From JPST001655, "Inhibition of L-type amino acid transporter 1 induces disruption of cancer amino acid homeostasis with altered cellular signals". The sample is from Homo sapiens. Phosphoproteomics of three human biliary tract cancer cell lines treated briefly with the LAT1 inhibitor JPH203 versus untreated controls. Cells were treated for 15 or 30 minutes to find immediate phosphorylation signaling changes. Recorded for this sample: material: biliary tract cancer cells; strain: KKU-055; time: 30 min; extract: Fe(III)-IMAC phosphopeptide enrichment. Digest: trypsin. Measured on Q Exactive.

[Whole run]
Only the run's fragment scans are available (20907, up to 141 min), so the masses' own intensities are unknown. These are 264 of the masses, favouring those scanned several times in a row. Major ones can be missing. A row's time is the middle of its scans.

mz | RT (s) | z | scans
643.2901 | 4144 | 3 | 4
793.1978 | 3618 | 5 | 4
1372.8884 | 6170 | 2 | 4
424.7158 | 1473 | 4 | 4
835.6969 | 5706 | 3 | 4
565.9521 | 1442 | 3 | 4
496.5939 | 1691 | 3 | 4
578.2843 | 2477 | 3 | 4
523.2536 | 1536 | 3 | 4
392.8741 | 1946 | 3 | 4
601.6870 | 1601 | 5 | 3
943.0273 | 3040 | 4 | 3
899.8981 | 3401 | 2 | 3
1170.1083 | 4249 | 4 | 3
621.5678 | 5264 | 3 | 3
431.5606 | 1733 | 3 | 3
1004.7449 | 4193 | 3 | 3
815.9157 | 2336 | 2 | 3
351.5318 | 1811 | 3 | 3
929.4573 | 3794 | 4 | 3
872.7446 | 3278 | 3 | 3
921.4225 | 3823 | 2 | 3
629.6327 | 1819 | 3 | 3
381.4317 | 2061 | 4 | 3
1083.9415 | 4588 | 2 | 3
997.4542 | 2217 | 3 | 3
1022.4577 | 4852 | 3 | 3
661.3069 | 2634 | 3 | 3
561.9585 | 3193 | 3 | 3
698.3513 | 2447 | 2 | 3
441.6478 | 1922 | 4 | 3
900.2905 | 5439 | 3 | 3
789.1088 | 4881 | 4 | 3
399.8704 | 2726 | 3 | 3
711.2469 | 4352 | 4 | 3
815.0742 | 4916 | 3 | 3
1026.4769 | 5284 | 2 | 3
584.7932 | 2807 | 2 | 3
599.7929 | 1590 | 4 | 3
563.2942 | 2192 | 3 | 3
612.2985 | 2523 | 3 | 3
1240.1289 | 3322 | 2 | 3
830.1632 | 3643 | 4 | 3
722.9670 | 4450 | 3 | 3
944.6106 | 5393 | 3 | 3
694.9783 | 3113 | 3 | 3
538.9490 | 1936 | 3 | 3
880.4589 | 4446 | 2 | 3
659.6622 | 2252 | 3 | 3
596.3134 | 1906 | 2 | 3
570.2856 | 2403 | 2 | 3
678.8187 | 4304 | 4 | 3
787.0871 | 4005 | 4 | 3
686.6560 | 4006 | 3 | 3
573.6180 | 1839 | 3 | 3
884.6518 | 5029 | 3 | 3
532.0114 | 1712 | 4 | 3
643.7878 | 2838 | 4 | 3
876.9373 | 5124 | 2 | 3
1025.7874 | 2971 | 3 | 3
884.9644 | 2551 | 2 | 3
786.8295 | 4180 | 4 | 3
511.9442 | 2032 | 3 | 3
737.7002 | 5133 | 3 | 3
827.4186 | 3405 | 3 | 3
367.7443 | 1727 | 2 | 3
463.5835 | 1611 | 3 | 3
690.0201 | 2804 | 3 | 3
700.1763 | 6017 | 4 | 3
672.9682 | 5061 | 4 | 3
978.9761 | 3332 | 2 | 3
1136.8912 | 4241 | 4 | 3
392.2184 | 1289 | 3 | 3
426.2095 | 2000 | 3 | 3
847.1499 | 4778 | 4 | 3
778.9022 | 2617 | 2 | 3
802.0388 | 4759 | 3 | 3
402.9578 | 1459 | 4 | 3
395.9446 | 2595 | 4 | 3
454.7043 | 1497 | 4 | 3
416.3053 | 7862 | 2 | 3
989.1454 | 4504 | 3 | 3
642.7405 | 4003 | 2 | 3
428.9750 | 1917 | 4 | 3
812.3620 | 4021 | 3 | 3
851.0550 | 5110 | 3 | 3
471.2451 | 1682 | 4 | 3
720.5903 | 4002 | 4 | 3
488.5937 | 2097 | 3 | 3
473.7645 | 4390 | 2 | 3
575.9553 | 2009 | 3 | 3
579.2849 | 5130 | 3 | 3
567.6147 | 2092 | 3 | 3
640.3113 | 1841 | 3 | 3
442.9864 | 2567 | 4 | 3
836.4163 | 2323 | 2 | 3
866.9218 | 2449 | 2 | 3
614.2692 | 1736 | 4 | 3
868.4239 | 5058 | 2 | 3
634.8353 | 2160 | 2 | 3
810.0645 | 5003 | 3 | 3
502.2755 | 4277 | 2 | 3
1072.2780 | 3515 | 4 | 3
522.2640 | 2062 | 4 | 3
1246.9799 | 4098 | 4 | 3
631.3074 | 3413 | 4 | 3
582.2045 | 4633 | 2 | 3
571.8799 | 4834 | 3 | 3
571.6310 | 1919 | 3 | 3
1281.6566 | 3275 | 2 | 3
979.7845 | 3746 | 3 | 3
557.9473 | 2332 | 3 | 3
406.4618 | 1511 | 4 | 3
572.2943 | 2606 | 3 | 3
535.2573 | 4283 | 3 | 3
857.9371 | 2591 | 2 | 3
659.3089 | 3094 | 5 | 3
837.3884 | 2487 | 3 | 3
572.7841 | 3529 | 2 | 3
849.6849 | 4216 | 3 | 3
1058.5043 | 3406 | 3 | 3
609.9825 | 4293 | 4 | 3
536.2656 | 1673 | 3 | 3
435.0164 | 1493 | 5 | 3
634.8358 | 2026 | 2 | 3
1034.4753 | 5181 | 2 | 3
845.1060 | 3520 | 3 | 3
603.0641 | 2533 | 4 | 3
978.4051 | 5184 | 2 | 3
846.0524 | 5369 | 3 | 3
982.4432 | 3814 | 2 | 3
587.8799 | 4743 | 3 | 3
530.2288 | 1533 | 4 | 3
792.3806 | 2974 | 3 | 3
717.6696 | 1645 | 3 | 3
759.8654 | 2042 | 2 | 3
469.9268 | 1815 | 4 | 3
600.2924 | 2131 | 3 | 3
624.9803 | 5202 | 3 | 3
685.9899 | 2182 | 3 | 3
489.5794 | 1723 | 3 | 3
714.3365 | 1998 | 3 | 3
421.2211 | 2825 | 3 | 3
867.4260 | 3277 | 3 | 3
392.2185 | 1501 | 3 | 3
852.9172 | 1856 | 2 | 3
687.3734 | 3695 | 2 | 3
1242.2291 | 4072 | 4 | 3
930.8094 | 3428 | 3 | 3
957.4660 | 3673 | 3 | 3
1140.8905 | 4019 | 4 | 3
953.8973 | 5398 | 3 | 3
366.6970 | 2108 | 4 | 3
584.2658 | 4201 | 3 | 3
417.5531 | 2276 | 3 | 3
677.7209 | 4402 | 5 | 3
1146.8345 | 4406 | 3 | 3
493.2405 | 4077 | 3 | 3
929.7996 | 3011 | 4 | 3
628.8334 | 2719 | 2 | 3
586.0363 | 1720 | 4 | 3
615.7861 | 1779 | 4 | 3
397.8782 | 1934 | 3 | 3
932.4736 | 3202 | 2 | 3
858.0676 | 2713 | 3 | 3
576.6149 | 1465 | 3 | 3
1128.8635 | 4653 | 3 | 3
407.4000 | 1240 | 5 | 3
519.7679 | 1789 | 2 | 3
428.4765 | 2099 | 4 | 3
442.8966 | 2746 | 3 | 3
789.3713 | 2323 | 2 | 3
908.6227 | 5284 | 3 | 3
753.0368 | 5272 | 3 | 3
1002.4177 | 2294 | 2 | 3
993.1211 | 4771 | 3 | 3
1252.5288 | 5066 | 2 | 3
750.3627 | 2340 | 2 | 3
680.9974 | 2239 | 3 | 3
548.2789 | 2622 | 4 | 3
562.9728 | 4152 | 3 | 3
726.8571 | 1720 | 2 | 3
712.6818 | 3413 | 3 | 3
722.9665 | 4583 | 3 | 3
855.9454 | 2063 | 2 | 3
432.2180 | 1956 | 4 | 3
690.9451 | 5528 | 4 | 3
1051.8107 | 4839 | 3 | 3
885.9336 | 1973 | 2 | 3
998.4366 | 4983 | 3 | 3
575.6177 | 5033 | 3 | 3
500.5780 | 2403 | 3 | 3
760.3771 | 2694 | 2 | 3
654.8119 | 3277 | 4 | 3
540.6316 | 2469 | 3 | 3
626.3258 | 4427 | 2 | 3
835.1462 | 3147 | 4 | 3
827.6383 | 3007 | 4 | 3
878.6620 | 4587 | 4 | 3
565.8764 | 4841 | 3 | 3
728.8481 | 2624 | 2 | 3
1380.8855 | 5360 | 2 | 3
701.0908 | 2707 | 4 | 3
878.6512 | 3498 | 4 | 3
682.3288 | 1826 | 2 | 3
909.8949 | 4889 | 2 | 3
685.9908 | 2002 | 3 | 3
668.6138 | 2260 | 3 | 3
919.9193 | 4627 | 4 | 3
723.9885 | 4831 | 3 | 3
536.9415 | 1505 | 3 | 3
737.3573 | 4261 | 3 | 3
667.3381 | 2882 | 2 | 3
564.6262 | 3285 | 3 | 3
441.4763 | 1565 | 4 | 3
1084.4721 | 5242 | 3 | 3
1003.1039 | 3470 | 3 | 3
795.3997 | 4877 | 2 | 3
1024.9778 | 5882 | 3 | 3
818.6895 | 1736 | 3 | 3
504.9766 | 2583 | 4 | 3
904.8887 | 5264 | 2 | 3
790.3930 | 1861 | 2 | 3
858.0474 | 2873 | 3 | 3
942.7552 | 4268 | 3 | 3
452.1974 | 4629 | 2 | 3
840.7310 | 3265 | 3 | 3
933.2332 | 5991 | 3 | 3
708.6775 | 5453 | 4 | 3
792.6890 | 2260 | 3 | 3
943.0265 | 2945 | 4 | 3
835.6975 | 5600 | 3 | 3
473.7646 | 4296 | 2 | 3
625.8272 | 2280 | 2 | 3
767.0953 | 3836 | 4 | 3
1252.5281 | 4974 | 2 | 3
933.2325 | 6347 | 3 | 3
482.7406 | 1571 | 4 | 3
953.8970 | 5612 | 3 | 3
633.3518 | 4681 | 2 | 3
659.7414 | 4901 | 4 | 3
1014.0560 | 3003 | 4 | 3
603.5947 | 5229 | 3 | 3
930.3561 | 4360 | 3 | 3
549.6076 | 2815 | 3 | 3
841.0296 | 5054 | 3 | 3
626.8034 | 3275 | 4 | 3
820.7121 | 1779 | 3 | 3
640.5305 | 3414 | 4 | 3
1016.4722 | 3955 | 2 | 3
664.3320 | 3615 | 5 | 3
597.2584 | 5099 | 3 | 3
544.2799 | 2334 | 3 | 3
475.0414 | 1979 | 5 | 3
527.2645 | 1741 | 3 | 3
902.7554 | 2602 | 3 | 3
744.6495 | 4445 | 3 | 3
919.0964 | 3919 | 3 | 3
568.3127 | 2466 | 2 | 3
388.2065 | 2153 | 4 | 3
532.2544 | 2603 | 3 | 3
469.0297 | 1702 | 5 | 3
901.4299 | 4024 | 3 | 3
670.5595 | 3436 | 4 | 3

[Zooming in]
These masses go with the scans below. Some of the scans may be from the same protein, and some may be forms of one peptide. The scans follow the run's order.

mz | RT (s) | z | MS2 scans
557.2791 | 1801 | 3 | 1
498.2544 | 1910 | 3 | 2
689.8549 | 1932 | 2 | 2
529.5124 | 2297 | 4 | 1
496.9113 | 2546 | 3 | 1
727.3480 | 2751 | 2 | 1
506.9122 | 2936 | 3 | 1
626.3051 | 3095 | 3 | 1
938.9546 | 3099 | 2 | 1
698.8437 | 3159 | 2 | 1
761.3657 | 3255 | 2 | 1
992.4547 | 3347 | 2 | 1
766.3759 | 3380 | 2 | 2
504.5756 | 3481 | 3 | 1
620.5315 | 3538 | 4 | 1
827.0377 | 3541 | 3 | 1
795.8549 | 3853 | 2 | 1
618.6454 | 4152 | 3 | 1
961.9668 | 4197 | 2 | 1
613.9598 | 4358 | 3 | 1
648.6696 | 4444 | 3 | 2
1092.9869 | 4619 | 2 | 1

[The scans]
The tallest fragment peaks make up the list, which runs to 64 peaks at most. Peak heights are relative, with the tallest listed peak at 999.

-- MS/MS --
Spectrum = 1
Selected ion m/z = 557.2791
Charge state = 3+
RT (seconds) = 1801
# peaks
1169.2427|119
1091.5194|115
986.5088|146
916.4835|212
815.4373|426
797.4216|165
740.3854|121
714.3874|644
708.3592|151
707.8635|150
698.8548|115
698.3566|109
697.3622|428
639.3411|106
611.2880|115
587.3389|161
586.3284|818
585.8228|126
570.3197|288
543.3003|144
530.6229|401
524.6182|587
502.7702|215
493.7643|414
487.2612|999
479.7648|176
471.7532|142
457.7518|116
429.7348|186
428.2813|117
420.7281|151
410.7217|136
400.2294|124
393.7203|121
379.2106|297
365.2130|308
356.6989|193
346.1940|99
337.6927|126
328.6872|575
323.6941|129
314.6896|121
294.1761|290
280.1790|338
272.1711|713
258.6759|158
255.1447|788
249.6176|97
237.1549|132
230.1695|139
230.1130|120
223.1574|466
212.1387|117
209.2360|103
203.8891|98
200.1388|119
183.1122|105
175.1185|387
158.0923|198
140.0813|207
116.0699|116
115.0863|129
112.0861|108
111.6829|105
Ranking:
* (tmt)-RSNS(ph)TTQVSQPR 98%
Source protein: Centrosomal protein of 131 kDa (CEP131, Q9UPN4)
Explained peaks: 175.1185 = y1; 272.1711 = y2; 400.2294 = y3; 487.2612 = y4; 586.3284 = y5; 714.3874 = y6; 815.4373 = y7; 916.4835 = y8; 237.1549 = b2++; 587.3389 = b3; 294.1761 = b3++; 158.0923 = y1-NH3; 255.1447 = y2-NH3; 697.3622 = y6-NH3; 797.4216 = y7-H2O; 570.3197 = b3-NH3; 328.6872 = b4-H3PO4++; 379.2106 = b5-H3PO4++; 429.7348 = b6-H3PO4++; 493.7643 = b7-H3PO4++; 543.3003 = b8-H3PO4++; 524.6182 = precursor-H3PO4+++; 230.1130 = internal TQ; 112.0861 = immonium R-NH3; 230.1695 = whole tag

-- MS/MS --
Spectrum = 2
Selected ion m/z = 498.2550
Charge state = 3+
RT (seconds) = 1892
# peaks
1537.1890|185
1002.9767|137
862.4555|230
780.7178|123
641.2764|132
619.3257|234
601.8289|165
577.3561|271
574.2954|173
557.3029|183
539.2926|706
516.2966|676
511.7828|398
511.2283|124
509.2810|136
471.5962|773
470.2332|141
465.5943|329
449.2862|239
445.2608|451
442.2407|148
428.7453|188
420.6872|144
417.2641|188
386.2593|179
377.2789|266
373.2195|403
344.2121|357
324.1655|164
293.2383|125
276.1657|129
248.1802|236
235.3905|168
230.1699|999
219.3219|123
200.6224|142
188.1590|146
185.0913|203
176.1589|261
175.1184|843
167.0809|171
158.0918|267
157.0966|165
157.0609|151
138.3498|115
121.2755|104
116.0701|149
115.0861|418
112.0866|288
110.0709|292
Ranking:
* (tmt)-NTAPSRPS(ph)PTR 98%
Source protein: Nuclear receptor coactivator 5 (NCOA5, Q9HCD5)
Explained peaks: 175.1184 = y1; 276.1657 = y2; 373.2195 = y3; 344.2121 = b1; 445.2608 = b2; 516.2966 = b3; 428.7453 = b6++; 158.0918 = y1-NH3; 442.2407 = y4-H3PO4; 539.2926 = y5-H3PO4; 511.7828 = b8-H3PO4++; 417.2641 = a2; 465.5943 = precursor-H3PO4+++; 112.0866 = immonium R-NH3; 230.1699 = whole tag

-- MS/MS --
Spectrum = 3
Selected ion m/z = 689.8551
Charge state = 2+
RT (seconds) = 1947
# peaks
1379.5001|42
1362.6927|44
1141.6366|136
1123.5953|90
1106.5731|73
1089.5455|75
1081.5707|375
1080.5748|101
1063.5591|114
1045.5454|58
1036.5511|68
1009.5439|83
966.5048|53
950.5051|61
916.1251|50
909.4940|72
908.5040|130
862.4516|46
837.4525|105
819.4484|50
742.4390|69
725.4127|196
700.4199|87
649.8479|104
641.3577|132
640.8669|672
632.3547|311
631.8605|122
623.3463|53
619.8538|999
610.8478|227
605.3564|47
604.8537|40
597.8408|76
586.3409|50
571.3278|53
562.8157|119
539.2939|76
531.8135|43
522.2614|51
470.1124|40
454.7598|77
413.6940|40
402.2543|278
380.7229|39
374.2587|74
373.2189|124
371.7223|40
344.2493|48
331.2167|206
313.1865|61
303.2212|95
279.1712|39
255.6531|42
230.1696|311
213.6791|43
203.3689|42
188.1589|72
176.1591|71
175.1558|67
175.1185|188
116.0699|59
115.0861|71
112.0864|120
Against scan 2, this peptide measures about 114.05 Da lighter. The peaks in common include scan 2's y1 and y3. Moved by the same mass, divided by the ion's charge: scan 2's b2 to 331.2167 (b1 here), b3 to 402.2543 (b2 here), b6++ to 371.7223 (b5++ here).
Ranking:
* (tmt)-TAPSRPS(ph)PTR 99%
Source protein: Nuclear receptor coactivator 5 (NCOA5, Q9HCD5)
Explained peaks: 175.1185 = y1; 373.2189 = y3; 331.2167 = b1; 402.2543 = b2; 586.3409 = b4; 742.4390 = b5; 371.7223 = b5++; 539.2939 = y5-H3PO4; 725.4127 = b5-NH3; 454.7598 = b7-H3PO4++; 303.2212 = a1; 374.2587 = a2; 640.8669 = precursor-H3PO4++; 112.0864 = immonium R-NH3; 230.1696 = whole tag

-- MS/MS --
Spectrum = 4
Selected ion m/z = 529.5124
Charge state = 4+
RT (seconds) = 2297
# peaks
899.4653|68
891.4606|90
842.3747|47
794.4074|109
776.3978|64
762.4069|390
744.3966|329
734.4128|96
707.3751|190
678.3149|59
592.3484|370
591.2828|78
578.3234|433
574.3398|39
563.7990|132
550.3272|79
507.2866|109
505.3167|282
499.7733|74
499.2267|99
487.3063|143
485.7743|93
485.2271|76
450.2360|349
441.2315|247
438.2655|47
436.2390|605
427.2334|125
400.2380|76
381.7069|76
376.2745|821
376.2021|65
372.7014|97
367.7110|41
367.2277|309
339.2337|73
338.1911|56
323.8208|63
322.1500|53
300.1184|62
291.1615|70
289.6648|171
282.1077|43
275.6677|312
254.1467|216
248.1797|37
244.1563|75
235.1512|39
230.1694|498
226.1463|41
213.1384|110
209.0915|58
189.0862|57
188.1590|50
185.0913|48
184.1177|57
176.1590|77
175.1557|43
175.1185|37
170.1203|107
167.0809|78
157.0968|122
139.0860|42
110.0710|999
Ranking:
* (tmt)-HAS(ph)APSHVQPSDSEK(tmt) 99%
Source protein: TBC1 domain family member 4 (TBC1D4, O60343)
Explained peaks: 376.2745 = y1; 505.3167 = y2; 592.3484 = y3; 707.3751 = y4; 794.4074 = y5; 891.4606 = y6; 367.2277 = b1; 184.1177 = b1++; 438.2655 = b2; 499.2267 = b7++; 487.3063 = y2-H2O; 244.1563 = y2-H2O++; 574.3398 = y3-H2O; 776.3978 = y5-H2O; 507.2866 = b3-H3PO4; 254.1467 = b3-H3PO4++; 578.3234 = b4-H3PO4; 289.6648 = b4-H3PO4++; 338.1911 = b5-H3PO4++; 762.4069 = b6-H3PO4; 842.3747 = b6-H2O; 381.7069 = b6-H3PO4++; 899.4653 = b7-H3PO4; 450.2360 = b7-H3PO4++; 499.7733 = b8-H3PO4++; 563.7990 = b9-H3PO4++; 339.2337 = a1; 157.0968 = internal PS-CO; 167.0809 = internal PS-H2O; 185.0913 = internal PS; 282.1077 = internal PSD-H2O; 300.1184 = internal PSD; 322.1500 = internal PSH; 110.0710 = immonium H; 230.1694 = whole tag

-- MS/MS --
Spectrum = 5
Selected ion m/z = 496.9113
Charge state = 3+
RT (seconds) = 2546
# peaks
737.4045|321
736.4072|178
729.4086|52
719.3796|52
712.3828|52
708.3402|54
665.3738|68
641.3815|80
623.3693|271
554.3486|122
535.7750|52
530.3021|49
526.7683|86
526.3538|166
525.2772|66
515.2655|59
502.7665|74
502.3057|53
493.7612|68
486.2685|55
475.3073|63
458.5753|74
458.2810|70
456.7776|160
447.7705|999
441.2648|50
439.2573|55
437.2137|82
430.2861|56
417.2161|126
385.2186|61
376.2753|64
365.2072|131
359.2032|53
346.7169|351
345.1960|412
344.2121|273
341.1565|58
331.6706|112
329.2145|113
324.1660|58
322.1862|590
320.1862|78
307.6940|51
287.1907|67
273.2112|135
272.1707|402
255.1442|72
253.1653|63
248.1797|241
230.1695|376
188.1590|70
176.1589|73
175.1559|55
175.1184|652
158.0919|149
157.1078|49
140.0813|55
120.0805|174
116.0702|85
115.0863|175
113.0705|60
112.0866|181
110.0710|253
Ranking:
* (tmt)-DLRDS(ph)RDFR 99%
Source protein: Nuclear receptor coactivator 5 (NCOA5, Q9HCD5)
Explained peaks: 175.1184 = y1; 322.1862 = y2; 437.2137 = y3; 345.1960 = b1; 458.2810 = b2; 307.6940 = b3++; 729.4086 = b4; 365.2072 = b4++; 157.1078 = y1-H2O; 158.0919 = y1-NH3; 331.6706 = y5-H3PO4++; 712.3828 = b4-NH3; 430.2861 = a2; 385.2186 = internal LRD; 112.0866 = immonium R-NH3; 120.0805 = immonium F; 230.1695 = whole tag

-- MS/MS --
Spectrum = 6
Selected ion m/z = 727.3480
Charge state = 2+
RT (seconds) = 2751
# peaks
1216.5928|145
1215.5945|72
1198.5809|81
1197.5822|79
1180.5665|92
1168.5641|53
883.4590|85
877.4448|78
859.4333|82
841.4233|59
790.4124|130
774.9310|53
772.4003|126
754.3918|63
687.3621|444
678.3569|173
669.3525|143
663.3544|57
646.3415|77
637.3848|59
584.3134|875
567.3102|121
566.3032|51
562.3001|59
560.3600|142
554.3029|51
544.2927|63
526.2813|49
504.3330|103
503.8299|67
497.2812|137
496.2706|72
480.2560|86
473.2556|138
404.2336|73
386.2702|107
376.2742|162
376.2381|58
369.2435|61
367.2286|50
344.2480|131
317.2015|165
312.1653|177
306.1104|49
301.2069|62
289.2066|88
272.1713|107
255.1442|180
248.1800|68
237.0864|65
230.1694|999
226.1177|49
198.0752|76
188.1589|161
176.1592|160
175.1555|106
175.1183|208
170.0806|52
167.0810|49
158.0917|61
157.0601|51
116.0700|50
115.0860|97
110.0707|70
Ranking:
* (tmt)-SSS(ph)ALDSPAGPR 85%
* (tmt)-SSSALDS(ph)PAGPR 10%
Source protein: Centrosomal protein of 131 kDa (CEP131, Q9UPN4)
Explained peaks for the first candidate: 175.1183 = y1; 272.1713 = y2; 497.2812 = y5; 584.3134 = y6; 883.4590 = y9; 317.2015 = b1; 404.2336 = b2; 158.0917 = y1-NH3; 255.1442 = y2-NH3; 312.1653 = y3-NH3; 480.2560 = y5-NH3; 566.3032 = y6-H2O; 473.2556 = b3-H3PO4; 544.2927 = b4-H3PO4; 772.4003 = b6-H3PO4; 859.4333 = b7-H3PO4; 289.2066 = a1; 376.2381 = a2; 678.3569 = precursor-H3PO4++; 226.1177 = internal PAG; 230.1694 = whole tag

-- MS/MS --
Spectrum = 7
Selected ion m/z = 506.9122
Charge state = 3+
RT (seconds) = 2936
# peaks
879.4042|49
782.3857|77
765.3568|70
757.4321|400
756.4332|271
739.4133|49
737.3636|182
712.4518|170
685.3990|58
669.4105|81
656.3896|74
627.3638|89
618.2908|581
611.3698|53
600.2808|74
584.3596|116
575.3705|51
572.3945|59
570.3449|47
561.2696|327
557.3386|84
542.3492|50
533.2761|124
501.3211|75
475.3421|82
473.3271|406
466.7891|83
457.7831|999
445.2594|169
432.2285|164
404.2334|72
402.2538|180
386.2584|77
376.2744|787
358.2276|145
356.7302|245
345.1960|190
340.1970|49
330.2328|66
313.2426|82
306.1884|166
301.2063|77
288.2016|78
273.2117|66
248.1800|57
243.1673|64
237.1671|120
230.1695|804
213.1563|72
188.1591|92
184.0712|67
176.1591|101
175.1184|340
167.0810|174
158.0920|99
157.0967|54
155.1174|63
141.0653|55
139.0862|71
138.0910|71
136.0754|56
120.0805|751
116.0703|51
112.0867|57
Ranking:
* (tmt)-DSEGFNS(ph)PK(tmt) 99%
Source protein: Centriolar coiled-coil protein of 110 kDa (CCP110, O43303)
Explained peaks: 376.2744 = y1; 473.3271 = y2; 237.1671 = y2++; 345.1960 = b1; 432.2285 = b2; 561.2696 = b3; 618.2908 = b4; 765.3568 = b5; 879.4042 = b6; 542.3492 = y3-H3PO4; 656.3896 = y4-H3PO4; 600.2808 = b4-H2O; 404.2334 = a2; 533.2761 = a3; 737.3636 = a5; 120.0805 = immonium F; 230.1695 = whole tag

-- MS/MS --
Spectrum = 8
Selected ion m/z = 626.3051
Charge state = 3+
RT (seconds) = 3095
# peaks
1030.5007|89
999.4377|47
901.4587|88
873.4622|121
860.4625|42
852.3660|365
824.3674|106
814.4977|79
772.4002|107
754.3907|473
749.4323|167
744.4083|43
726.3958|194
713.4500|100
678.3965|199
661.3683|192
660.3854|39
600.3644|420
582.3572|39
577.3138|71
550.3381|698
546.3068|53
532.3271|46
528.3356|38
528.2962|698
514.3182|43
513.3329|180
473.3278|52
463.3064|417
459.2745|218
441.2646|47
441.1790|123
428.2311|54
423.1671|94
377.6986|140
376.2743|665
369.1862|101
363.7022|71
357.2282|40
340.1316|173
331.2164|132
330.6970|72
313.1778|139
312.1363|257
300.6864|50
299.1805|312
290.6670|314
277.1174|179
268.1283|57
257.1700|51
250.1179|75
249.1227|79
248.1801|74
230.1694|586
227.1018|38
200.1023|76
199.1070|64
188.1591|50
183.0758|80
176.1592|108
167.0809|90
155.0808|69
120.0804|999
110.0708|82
Ranking:
* (tmt)-TQS(ph)PEFEAQSSK(tmt) 99%
Source protein: Zinc finger protein 768 (ZNF768, Q9H5H4)
Explained peaks: 376.2743 = y1; 463.3064 = y2; 550.3381 = y3; 678.3965 = y4; 749.4323 = y5; 331.2164 = b1; 459.2745 = b2; 852.3660 = b5; 999.4377 = b6; 532.3271 = y3-H2O; 660.3854 = y4-H2O; 661.3683 = y4-NH3; 330.6970 = y4-H2O++; 860.4625 = y6-H2O; 441.2646 = b2-H2O; 528.2962 = b3-H3PO4; 754.3907 = b5-H3PO4; 901.4587 = b6-H3PO4; 1030.5007 = b7-H3PO4; 824.3674 = a5; 199.1070 = internal PE-CO; 200.1023 = internal AQ; 227.1018 = internal PE; 249.1227 = internal EF-CO; 277.1174 = internal EF; 120.0804 = immonium F; 230.1694 = whole tag

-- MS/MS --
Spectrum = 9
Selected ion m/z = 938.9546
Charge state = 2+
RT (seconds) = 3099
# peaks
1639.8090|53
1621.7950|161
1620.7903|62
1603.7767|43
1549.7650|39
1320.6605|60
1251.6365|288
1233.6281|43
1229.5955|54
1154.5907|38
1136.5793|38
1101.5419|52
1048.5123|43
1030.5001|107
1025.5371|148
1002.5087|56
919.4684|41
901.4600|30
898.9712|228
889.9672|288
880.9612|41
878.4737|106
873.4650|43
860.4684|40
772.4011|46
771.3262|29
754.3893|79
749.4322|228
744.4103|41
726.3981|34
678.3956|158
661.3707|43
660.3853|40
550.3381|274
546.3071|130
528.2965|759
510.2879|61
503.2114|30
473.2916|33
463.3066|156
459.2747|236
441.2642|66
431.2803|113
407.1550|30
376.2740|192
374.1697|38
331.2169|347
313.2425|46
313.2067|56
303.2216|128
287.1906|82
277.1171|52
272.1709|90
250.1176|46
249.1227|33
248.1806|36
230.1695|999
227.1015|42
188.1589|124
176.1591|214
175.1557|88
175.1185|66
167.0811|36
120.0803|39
Same neutral mass as scan 8, at another charge and at about the same time. Shared peaks include that scan's b1, b2, y1, y2, y3, y4 and y5.
Ranking:
* (tmt)-TQS(ph)PEFEAQSSK(tmt) 99%
Source protein: Zinc finger protein 768 (ZNF768, Q9H5H4)
Explained peaks: 376.2740 = y1; 463.3066 = y2; 550.3381 = y3; 678.3956 = y4; 749.4322 = y5; 878.4737 = y6; 1025.5371 = y7; 1154.5907 = y8; 1251.6365 = y9; 331.2169 = b1; 459.2747 = b2; 660.3853 = y4-H2O; 661.3707 = y4-NH3; 860.4684 = y6-H2O; 1136.5793 = y8-H2O; 1233.6281 = y9-H2O; 1320.6605 = y10-H3PO4; 441.2642 = b2-H2O; 528.2965 = b3-H3PO4; 754.3893 = b5-H3PO4; 901.4600 = b6-H3PO4; 1030.5001 = b7-H3PO4; 1101.5419 = b8-H3PO4; 1229.5955 = b9-H3PO4; 303.2216 = a1; 431.2803 = a2; 889.9672 = precursor-H3PO4++; 227.1015 = internal PE; 249.1227 = internal EF-CO; 277.1171 = internal EF; 374.1697 = internal PEF; 503.2114 = internal PEFE; 120.0803 = immonium F; 230.1695 = whole tag

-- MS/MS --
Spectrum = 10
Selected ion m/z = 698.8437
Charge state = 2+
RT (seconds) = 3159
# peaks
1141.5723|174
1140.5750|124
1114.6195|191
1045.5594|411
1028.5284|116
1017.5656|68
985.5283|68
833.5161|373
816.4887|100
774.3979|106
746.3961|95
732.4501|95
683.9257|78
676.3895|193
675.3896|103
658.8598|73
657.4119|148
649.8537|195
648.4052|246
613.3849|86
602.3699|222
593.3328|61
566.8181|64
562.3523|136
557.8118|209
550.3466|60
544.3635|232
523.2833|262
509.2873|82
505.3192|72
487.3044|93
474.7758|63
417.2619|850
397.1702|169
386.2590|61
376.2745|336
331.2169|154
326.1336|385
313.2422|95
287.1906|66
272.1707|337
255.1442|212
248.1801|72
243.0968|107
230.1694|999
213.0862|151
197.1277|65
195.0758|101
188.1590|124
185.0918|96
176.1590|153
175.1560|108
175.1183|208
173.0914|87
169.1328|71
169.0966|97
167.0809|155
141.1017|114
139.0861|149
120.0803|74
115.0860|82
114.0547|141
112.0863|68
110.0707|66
Ranking:
* (ac)-AAPS(ph)DGFK(tmt)PR 99%
Source protein: Ribosomal RNA small subunit methyltransferase NEP1 (EMG1, Q92979)
Explained peaks: 175.1183 = y1; 272.1707 = y2; 833.5161 = y5; 417.2619 = y5++; 474.7758 = y6++; 114.0547 = b1; 185.0918 = b2; 255.1442 = y2-NH3; 816.4887 = y5-NH3; 1017.5656 = y7-H3PO4; 509.2873 = y7-H3PO4++; 1114.6195 = y8-H3PO4; 557.8118 = y8-H3PO4++; 593.3328 = y9-H3PO4++; 167.0809 = b2-H2O; 649.8537 = precursor-H3PO4++; 562.3523 = internal GFK(tmt); 112.0863 = immonium R-NH3; 120.0803 = immonium F; 230.1694 = whole tag

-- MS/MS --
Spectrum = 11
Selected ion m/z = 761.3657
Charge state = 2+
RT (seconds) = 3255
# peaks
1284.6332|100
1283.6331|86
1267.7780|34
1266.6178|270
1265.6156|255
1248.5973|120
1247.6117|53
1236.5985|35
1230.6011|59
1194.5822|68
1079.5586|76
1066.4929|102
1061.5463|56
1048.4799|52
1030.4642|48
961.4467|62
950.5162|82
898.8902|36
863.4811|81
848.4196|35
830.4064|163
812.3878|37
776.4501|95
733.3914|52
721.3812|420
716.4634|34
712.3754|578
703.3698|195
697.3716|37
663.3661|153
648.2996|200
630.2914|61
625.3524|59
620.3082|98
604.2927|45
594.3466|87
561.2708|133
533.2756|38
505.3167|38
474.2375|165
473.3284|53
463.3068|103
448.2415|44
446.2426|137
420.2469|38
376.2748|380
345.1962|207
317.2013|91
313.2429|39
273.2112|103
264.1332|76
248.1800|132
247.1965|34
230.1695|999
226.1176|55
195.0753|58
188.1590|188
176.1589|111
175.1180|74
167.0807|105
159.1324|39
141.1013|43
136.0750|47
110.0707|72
Ranking:
* (tmt)-DESSLS(ph)MSK(tmt) 99%
Source protein: Oxysterol-binding protein-related protein 8 (OSBPL8, Q9BZF1)
Explained peaks: 376.2748 = y1; 463.3068 = y2; 594.3466 = y3; 345.1962 = b1; 474.2375 = b2; 561.2708 = b3; 648.2996 = b4; 663.3661 = y4-H3PO4; 776.4501 = y5-H3PO4; 863.4811 = y6-H3PO4; 950.5162 = y7-H3PO4; 1079.5586 = y8-H3PO4; 630.2914 = b4-H2O; 830.4064 = b6-H3PO4; 317.2013 = a1; 446.2426 = a2; 533.2756 = a3; 620.3082 = a4; 712.3754 = precursor-H3PO4++; 230.1695 = whole tag

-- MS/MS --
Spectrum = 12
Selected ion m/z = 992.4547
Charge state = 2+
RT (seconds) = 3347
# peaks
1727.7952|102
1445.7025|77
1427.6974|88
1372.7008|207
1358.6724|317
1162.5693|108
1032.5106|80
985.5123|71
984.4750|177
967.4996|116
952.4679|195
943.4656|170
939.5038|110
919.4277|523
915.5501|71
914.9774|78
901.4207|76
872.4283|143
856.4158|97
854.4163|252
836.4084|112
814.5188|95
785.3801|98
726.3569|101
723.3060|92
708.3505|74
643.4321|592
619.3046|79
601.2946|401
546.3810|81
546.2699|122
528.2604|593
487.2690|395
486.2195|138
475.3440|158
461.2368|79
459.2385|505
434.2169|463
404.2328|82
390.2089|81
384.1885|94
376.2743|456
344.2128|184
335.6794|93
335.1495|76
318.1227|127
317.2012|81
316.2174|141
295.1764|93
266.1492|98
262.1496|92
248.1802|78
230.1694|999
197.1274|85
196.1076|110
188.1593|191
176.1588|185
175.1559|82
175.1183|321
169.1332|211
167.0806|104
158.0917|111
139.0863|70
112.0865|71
Ranking:
* (tmt)-NDS(ph)PTQIPVSSDVC(cam)R 85%
* (tmt)-NDSPT(ph)QIPVSSDVC(cam)R 15%
Source protein: TBC1 domain family member 15 (TBC1D15, Q8TC07)
Explained peaks for the first candidate: 175.1183 = y1; 335.1495 = y2; 434.2169 = y3; 723.3060 = y6; 919.4277 = y8; 1032.5106 = y9; 1358.6724 = y12; 344.2128 = b1; 459.2385 = b2; 158.0917 = y1-NH3; 318.1227 = y2-NH3; 901.4207 = y8-H2O; 1427.6974 = y13-H3PO4; 528.2604 = b3-H3PO4; 726.3569 = b5-H3PO4; 854.4163 = b6-H3PO4; 967.4996 = b7-H3PO4; 316.2174 = a1; 943.4656 = precursor-H3PO4++; 486.2195 = internal PVSSD; 112.0865 = immonium R-NH3; 230.1694 = whole tag

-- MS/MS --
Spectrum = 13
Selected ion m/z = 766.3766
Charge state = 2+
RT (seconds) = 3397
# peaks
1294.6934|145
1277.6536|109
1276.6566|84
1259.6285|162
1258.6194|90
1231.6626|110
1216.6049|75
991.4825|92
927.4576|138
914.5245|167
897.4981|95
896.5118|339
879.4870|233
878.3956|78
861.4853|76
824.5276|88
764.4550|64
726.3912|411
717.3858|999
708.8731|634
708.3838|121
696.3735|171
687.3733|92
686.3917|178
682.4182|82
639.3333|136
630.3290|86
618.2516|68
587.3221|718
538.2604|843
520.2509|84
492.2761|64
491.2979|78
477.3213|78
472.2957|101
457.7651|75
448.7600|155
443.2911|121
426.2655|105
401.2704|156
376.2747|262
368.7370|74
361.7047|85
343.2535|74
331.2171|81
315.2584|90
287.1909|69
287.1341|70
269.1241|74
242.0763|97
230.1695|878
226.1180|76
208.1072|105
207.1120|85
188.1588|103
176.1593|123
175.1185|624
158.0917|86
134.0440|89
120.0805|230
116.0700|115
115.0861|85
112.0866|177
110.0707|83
Ranking:
* (tmt)-GRLGS(ph)VDSFER 75%
* (tmt)-GRLGSVDS(ph)FER 25%
Source protein: TBC1 domain family member 4 (TBC1D4, O60343)
Explained peaks for the first candidate: 175.1185 = y1; 538.2604 = y4; 287.1909 = b1; 443.2911 = b2; 158.0917 = y1-NH3; 287.1341 = y2-NH3; 520.2509 = y4-H2O; 878.3956 = y8-H3PO4; 991.4825 = y9-H3PO4; 426.2655 = b2-NH3; 682.4182 = b5-H3PO4; 896.5118 = b7-H3PO4; 448.7600 = b7-H3PO4++; 492.2761 = b8-H3PO4++; 630.3290 = b10-H3PO4++; 717.3858 = precursor-H3PO4++; 112.0866 = immonium R-NH3; 120.0805 = immonium F; 230.1695 = whole tag

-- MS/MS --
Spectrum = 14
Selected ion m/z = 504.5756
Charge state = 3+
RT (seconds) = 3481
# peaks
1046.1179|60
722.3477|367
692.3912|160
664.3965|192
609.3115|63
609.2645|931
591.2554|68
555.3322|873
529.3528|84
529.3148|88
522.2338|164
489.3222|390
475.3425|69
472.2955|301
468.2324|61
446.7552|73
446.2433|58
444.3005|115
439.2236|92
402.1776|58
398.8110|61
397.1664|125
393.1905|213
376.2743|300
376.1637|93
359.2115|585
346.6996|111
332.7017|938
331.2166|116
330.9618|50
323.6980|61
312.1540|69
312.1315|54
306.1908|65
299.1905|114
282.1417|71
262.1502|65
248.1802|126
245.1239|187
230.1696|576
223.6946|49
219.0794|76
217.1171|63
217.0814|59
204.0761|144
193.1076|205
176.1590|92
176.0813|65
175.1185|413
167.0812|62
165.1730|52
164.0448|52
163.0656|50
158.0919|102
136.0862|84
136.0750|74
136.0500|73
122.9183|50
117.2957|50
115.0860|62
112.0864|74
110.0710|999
Ranking:
* (tmt)-ELT(ph)HLSEMSR 99%
Source protein: 3',5'-cyclic-AMP phosphodiesterase 4D (PDE4D, Q08499) (or a close relative)
Explained peaks: 175.1185 = y1; 262.1502 = y2; 393.1905 = y3; 522.2338 = y4; 609.2645 = y5; 722.3477 = y6; 359.2115 = b1; 472.2955 = b2; 158.0919 = y1-NH3; 245.1239 = y2-NH3; 376.1637 = y3-NH3; 591.2554 = y5-H2O; 555.3322 = b3-H3PO4; 692.3912 = b4-H3PO4; 346.6996 = b4-H3PO4++; 446.7552 = b6-H3PO4++; 331.2166 = a1; 444.3005 = a2; 217.0814 = internal SE; 219.0794 = internal MS; 110.0710 = immonium H; 112.0864 = immonium R-NH3; 230.1696 = whole tag

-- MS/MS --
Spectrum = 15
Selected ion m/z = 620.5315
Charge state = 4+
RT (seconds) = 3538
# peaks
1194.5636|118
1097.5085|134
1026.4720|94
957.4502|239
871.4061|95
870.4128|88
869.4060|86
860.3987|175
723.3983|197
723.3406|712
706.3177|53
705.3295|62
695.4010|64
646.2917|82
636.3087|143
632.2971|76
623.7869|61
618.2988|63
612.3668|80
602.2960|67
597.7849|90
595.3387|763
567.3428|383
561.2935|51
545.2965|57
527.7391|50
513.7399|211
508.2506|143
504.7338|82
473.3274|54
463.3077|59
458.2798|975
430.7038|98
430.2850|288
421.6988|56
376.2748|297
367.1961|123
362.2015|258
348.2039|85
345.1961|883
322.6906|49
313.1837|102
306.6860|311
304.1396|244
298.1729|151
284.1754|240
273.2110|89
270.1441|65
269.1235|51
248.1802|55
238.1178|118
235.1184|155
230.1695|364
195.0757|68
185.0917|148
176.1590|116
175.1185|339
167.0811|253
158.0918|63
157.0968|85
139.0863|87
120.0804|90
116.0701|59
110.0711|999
Ranking:
* (tmt)-DLHQPSLS(ph)PAS(ph)PHSQGFER 85%
* (tmt)-DLHQPS(ph)LSPAS(ph)PHSQGFER 15%
Source protein: Oxysterol-binding protein-related protein 8 (OSBPL8, Q9BZF1)
Explained peaks for the first candidate: 175.1185 = y1; 508.2506 = y4; 636.3087 = y5; 723.3406 = y6; 860.3987 = y7; 430.7038 = y7++; 957.4502 = y8; 345.1961 = b1; 458.2798 = b2; 595.3387 = b3; 298.1729 = b3++; 723.3983 = b4; 362.2015 = b4++; 158.0918 = y1-NH3; 618.2988 = y5-H2O; 705.3295 = y6-H2O; 706.3177 = y6-NH3; 421.6988 = y7-H2O++; 1026.4720 = y9-H3PO4; 513.7399 = y9-H3PO4++; 1097.5085 = y10-H3PO4; 1194.5636 = y11-H3PO4; 597.7849 = y11-H3PO4++; 545.2965 = b8-H3PO4++; 430.2850 = a2; 567.3428 = a3; 695.4010 = a4; 157.0968 = internal PS-CO; 167.0811 = internal PS-H2O; 185.0917 = internal PS; 235.1184 = internal PH; 110.0711 = immonium H; 120.0804 = immonium F; 230.1695 = whole tag

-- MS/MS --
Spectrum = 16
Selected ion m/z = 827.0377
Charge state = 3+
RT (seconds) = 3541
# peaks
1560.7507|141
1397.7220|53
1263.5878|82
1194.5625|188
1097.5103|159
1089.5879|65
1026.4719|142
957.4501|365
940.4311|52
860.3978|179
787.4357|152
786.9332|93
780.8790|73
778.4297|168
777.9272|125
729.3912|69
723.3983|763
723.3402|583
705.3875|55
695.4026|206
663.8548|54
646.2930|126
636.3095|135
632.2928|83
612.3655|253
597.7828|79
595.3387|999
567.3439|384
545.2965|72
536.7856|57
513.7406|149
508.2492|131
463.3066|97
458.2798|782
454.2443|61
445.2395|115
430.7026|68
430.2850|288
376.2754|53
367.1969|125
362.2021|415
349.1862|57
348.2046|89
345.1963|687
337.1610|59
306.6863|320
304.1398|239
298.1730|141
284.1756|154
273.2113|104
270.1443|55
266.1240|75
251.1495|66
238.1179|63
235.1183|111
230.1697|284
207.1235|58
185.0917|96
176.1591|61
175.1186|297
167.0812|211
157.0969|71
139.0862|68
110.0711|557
Same neutral mass as scan 15, at another charge and at about the same time. Recurring here: that scan's b4++, y1, y4, y5, y6, y7, y7++ and y8.
Ranking:
* (tmt)-DLHQPSLS(ph)PAS(ph)PHSQGFER 70%
* (tmt)-DLHQPS(ph)LSPAS(ph)PHSQGFER 30%
Source protein: Oxysterol-binding protein-related protein 8 (OSBPL8, Q9BZF1)
Explained peaks for the first candidate: 175.1186 = y1; 508.2492 = y4; 636.3095 = y5; 723.3402 = y6; 860.3978 = y7; 430.7026 = y7++; 957.4501 = y8; 345.1963 = b1; 458.2798 = b2; 595.3387 = b3; 298.1730 = b3++; 723.3983 = b4; 362.2021 = b4++; 454.2443 = b6++; 940.4311 = y8-NH3; 1026.4719 = y9-H3PO4; 513.7406 = y9-H3PO4++; 1097.5103 = y10-H3PO4; 1194.5625 = y11-H3PO4; 597.7828 = y11-H3PO4++; 705.3875 = b4-H2O; 445.2395 = b6-H2O++; 1089.5879 = b8-H3PO4; 545.2965 = b8-H3PO4++; 430.2850 = a2; 567.3439 = a3; 695.4026 = a4; 157.0969 = internal PS-CO; 167.0812 = internal PS-H2O; 185.0917 = internal PS; 207.1235 = internal PH-CO; 235.1183 = internal PH; 251.1495 = internal LH; 266.1240 = internal HQ; 110.0711 = immonium H; 230.1697 = whole tag

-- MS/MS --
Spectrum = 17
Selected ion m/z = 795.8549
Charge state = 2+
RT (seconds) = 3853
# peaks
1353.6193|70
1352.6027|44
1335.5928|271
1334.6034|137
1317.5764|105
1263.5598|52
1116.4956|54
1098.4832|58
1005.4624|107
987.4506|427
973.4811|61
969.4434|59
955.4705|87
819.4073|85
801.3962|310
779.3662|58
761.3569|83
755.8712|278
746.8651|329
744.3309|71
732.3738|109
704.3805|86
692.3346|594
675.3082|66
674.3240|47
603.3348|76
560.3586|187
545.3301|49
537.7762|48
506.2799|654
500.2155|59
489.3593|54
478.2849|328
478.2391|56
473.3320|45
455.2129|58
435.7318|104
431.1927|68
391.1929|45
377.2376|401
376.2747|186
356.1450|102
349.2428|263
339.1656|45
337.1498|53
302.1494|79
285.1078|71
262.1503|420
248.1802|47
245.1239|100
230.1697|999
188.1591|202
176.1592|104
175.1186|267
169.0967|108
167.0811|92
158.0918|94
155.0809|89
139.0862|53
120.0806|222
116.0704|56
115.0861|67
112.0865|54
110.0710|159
Ranking:
* (tmt)-FEPES(ph)PGFESR 99%
Source protein: Zinc finger protein 768 (ZNF768, Q9H5H4)
Explained peaks: 175.1186 = y1; 262.1503 = y2; 391.1929 = y3; 692.3346 = y6; 377.2376 = b1; 506.2799 = b2; 603.3348 = b3; 732.3738 = b4; 158.0918 = y1-NH3; 245.1239 = y2-NH3; 674.3240 = y6-H2O; 675.3082 = y6-NH3; 761.3569 = y7-H3PO4; 987.4506 = y9-H3PO4; 1116.4956 = y10-H3PO4; 801.3962 = b5-H3PO4; 955.4705 = b7-H3PO4; 349.2428 = a1; 478.2849 = a2; 704.3805 = a4; 746.8651 = precursor-H3PO4++; 155.0809 = internal PG; 302.1494 = internal PGF; 356.1450 = internal EPE; 431.1927 = internal PGFE; 112.0865 = immonium R-NH3; 120.0806 = immonium F; 230.1697 = whole tag

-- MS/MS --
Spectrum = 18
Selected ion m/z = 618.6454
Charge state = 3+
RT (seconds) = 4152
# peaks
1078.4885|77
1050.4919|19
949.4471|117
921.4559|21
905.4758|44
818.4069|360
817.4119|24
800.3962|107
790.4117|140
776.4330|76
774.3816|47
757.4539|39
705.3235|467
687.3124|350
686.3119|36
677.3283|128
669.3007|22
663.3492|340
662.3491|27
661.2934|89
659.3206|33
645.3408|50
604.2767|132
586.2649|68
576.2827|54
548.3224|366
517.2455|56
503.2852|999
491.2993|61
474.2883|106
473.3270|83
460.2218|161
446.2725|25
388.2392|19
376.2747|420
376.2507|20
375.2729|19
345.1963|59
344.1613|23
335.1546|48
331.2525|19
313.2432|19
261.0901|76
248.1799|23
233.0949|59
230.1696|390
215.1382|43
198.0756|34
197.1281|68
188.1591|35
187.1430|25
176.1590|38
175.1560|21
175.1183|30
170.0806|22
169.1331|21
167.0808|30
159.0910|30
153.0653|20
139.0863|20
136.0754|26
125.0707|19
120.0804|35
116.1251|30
Ranking:
* (tmt)-DDGSTLMEIDGDK(tmt) 99%
Source protein: Actin-like protein 6A (ACTL6A, O96019)
Explained peaks: 376.2747 = y1; 491.2993 = y2; 548.3224 = y3; 663.3492 = y4; 776.4330 = y5; 905.4758 = y6; 345.1963 = b1; 460.2218 = b2; 517.2455 = b3; 604.2767 = b4; 705.3235 = b5; 818.4069 = b6; 949.4471 = b7; 1078.4885 = b8; 645.3408 = y4-H2O; 586.2649 = b4-H2O; 687.3124 = b5-H2O; 800.3962 = b6-H2O; 576.2827 = a4; 677.3283 = a5; 790.4117 = a6; 921.4559 = a7; 1050.4919 = a8; 187.1430 = internal TL-CO; 197.1281 = internal TL-H2O; 215.1382 = internal TL; 233.0949 = internal ME-CO; 261.0901 = internal ME; 230.1696 = whole tag

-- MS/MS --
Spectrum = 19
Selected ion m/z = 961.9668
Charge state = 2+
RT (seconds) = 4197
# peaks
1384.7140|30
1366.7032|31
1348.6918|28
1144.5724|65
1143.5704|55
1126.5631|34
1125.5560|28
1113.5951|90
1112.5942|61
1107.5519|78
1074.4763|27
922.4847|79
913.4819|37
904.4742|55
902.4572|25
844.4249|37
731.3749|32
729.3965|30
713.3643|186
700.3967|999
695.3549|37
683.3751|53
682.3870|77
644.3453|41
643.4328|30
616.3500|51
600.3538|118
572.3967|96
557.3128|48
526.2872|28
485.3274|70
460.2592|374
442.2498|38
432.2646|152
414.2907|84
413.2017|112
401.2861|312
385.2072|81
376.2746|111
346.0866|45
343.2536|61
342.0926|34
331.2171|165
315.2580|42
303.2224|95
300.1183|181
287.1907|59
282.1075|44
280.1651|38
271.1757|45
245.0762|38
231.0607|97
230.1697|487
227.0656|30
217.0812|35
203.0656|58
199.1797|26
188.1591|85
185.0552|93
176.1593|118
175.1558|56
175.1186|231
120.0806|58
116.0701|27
Ranking:
* (tmt)-TEPSS(ph)PLSDPSDIIR 98%
Source protein: Zinc finger and BTB domain-containing protein 21 (ZBTB21, Q9ULJ3)
Explained peaks: 175.1186 = y1; 401.2861 = y3; 700.3967 = y6; 902.4572 = y8; 1112.5942 = y10; 331.2171 = b1; 460.2592 = b2; 557.3128 = b3; 644.3453 = b4; 271.1757 = y2-NH3; 682.3870 = y6-H2O; 683.3751 = y6-NH3; 442.2498 = b2-H2O; 713.3643 = b5-H3PO4; 1125.5560 = b9-H3PO4; 303.2224 = a1; 432.2646 = a2; 616.3500 = a4; 185.0552 = internal SD-H2O; 203.0656 = internal SD; 282.1075 = internal SDP-H2O; 300.1183 = internal SDP; 413.2017 = internal PLSD; 526.2872 = internal PSDII; 230.1697 = whole tag; 1126.5631 = b9-H3PO4 iso1
Likely also present: (tmt)-LAADEDDDDDDEEDDDEDDDDDDFDDEEAEEK(tmt)APVK(tmt) [z=5] - 376.2746 = y1; 414.2907 = b2; 485.3274 = b3; 572.3967 = y3; 600.3538 = b4; 643.4328 = y4; 729.3965 = b5; 844.4249 = b6; 1074.4763 = b8

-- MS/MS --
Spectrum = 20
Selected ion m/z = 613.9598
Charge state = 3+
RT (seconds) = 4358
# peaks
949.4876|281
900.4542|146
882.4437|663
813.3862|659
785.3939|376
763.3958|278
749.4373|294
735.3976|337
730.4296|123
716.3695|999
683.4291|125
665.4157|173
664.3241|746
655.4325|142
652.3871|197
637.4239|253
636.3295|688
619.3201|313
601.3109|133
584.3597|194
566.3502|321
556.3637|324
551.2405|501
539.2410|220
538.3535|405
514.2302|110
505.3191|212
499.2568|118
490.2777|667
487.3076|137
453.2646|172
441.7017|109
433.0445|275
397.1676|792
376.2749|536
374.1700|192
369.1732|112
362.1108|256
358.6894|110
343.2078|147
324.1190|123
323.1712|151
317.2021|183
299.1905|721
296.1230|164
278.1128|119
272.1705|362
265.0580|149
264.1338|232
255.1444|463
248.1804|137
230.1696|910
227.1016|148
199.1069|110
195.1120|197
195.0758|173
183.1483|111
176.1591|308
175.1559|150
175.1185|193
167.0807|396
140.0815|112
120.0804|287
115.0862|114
Ranking:
* (tmt)-S(ph)PGLVPPS(ph)PEFAPR 99%
Source protein: Zinc finger protein 768 (ZNF768, Q9H5H4)
Explained peaks: 175.1185 = y1; 272.1705 = y2; 343.2078 = y3; 490.2777 = y4; 619.3201 = y5; 716.3695 = y6; 358.6894 = y6++; 539.2410 = y9++; 397.1676 = b1; 551.2405 = b3; 664.3241 = b4; 763.3958 = b5; 255.1444 = y2-NH3; 601.3109 = y5-H2O; 785.3939 = y7-H3PO4; 882.4437 = y8-H3PO4; 453.2646 = b3-H3PO4; 566.3502 = b4-H3PO4; 665.4157 = b5-H3PO4; 369.1732 = a1; 636.3295 = a4; 735.3976 = a5; 195.1120 = internal PP; 199.1069 = internal PE-CO; 227.1016 = internal PE; 265.0580 = internal PS(ph); 362.1108 = internal PPS(ph); 374.1700 = internal PEF; 120.0804 = immonium F; 230.1696 = whole tag

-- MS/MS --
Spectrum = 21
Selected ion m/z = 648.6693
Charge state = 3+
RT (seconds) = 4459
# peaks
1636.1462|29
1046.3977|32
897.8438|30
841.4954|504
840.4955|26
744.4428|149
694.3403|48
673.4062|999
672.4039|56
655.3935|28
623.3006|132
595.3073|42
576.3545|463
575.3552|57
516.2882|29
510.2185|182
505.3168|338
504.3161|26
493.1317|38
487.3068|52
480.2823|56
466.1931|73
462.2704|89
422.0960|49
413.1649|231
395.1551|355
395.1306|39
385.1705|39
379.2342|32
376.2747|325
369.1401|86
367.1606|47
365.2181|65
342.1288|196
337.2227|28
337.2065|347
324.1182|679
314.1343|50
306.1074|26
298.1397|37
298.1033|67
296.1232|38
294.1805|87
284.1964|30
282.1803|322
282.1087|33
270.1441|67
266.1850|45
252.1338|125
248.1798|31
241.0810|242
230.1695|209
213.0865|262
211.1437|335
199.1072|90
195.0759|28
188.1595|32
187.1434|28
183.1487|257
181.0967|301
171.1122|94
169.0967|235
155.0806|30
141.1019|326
Ranking:
* (ac)-S(ph)ETAPLAPTIPAPAEK(tmt) 95%
* (ac)-SET(ph)APLAPTIPAPAEK(tmt) 5%
Source protein: Histone H1.3 (H1-3, P16402)
Explained peaks for the first candidate: 376.2747 = y1; 505.3168 = y2; 576.3545 = y3; 673.4062 = y4; 337.2065 = y4++; 744.4428 = y5; 841.4954 = y6; 487.3068 = y2-H2O; 655.3935 = y4-H2O; 241.0810 = b2-H3PO4; 342.1288 = b3-H3PO4; 422.0960 = b3-H2O; 413.1649 = b4-H3PO4; 493.1317 = b4-H2O; 510.2185 = b5-H3PO4; 623.3006 = b6-H3PO4; 694.3403 = b7-H3PO4; 141.1019 = internal AP-CO; 169.0967 = internal AP; 171.1122 = internal PT-CO; 181.0967 = internal PT-H2O; 183.1487 = internal PL-CO; 199.1072 = internal PT; 211.1437 = internal PL; 252.1338 = internal TAP-H2O; 270.1441 = internal TAP; 282.1803 = internal APL; 298.1397 = internal PAE; 379.2342 = internal PLAP; 480.2823 = internal PLAPT; 230.1695 = whole tag

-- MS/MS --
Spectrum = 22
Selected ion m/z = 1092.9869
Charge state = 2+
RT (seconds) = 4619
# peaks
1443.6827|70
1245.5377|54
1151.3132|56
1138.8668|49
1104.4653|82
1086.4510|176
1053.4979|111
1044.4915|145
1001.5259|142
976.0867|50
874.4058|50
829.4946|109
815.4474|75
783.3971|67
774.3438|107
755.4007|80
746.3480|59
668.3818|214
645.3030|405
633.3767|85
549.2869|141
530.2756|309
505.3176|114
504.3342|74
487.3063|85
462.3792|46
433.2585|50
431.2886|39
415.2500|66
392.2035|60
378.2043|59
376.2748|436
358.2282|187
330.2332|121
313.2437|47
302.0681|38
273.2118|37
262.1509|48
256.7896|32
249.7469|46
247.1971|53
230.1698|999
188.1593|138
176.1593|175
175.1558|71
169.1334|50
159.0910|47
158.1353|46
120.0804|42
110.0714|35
Ranking:
* (tmt)-QGDDEQS(ph)DWFYEK(tmt) 90%
Source protein: G patch domain-containing protein 2 (GPATCH2, Q9NW75)
Explained peaks: 376.2748 = y1; 505.3176 = y2; 668.3818 = y3; 815.4474 = y4; 1001.5259 = y5; 358.2282 = b1; 415.2500 = b2; 530.2756 = b3; 645.3030 = b4; 774.3438 = b5; 487.3063 = y2-H2O; 1086.4510 = b8-H3PO4; 330.2332 = a1; 746.3480 = a5; 120.0804 = immonium F; 159.0910 = immonium W; 230.1698 = whole tag

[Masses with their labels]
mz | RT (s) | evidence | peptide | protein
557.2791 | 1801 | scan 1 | (tmt)-RSNS(ph)TTQVSQPR | CEP131
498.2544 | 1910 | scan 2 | (tmt)-NTAPSRPS(ph)PTR | NCOA5
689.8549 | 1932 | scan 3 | (tmt)-TAPSRPS(ph)PTR | NCOA5
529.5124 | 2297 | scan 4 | (tmt)-HAS(ph)APSHVQPSDSEK(tmt) | TBC1D4
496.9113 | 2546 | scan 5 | (tmt)-DLRDS(ph)RDFR | NCOA5
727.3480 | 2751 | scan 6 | (tmt)-SSS(ph)ALDSPAGPR (site uncertain) | CEP131
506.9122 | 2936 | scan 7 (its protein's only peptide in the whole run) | (tmt)-DSEGFNS(ph)PK(tmt) | CCP110 (rests on one peptide)
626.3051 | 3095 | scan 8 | (tmt)-TQS(ph)PEFEAQSSK(tmt) | ZNF768
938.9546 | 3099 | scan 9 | (tmt)-TQS(ph)PEFEAQSSK(tmt) | ZNF768
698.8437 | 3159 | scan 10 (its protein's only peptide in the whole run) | (ac)-AAPS(ph)DGFK(tmt)PR | EMG1 (rests on one peptide)
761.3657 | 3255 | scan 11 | (tmt)-DESSLS(ph)MSK(tmt) | OSBPL8
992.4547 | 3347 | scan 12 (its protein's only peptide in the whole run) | (tmt)-NDS(ph)PTQIPVSSDVC(cam)R (site uncertain) | TBC1D15 (rests on one peptide)
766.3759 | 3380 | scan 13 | (tmt)-GRLGS(ph)VDSFER (site uncertain) | TBC1D4
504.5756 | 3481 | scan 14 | (tmt)-ELT(ph)HLSEMSR | PDE4D (or a close relative)
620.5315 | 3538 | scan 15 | (tmt)-DLHQPSLS(ph)PAS(ph)PHSQGFER (site uncertain) | OSBPL8
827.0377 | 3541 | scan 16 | (tmt)-DLHQPSLS(ph)PAS(ph)PHSQGFER (site uncertain) | OSBPL8
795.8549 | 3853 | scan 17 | (tmt)-FEPES(ph)PGFESR | ZNF768
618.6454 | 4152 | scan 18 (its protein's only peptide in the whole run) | (tmt)-DDGSTLMEIDGDK(tmt) | ACTL6A (rests on one peptide)
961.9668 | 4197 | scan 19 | (tmt)-TEPSS(ph)PLSDPSDIIR | ZBTB21
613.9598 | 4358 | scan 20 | (tmt)-S(ph)PGLVPPS(ph)PEFAPR | ZNF768
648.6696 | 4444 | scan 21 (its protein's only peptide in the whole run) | (ac)-S(ph)ETAPLAPTIPAPAEK(tmt) (site uncertain) | H1-3 (rests on one peptide)
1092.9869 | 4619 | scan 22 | (tmt)-QGDDEQS(ph)DWFYEK(tmt) | GPATCH2

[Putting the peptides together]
- Scans 1 and 6: 2 peptides of Centrosomal protein of 131 kDa (CEP131, Q9UPN4). These scans cover residues 75-86 and 144-155 of its 1083 residues.
- Scans 2, 3 and 5: 3 peptides of Nuclear receptor coactivator 5 (NCOA5, Q9HCD5). These scans cover residues 2-12 and 92-100 of its 579 residues.
- Scans 4 and 13: 2 peptides of TBC1 domain family member 4 (TBC1D4, O60343). These scans cover residues 339-353 and 584-594 of its 1298 residues.
- Scans 8, 9, 17 and 20: 3 peptides of Zinc finger protein 768 (ZNF768, Q9H5H4). These scans cover residues 79-103 and 158-169 of its 540 residues.
- Scans 11, 15 and 16: 2 peptides of Oxysterol-binding protein-related protein 8 (OSBPL8, Q9BZF1). These scans cover residues 58-76 and 86-94 of its 889 residues.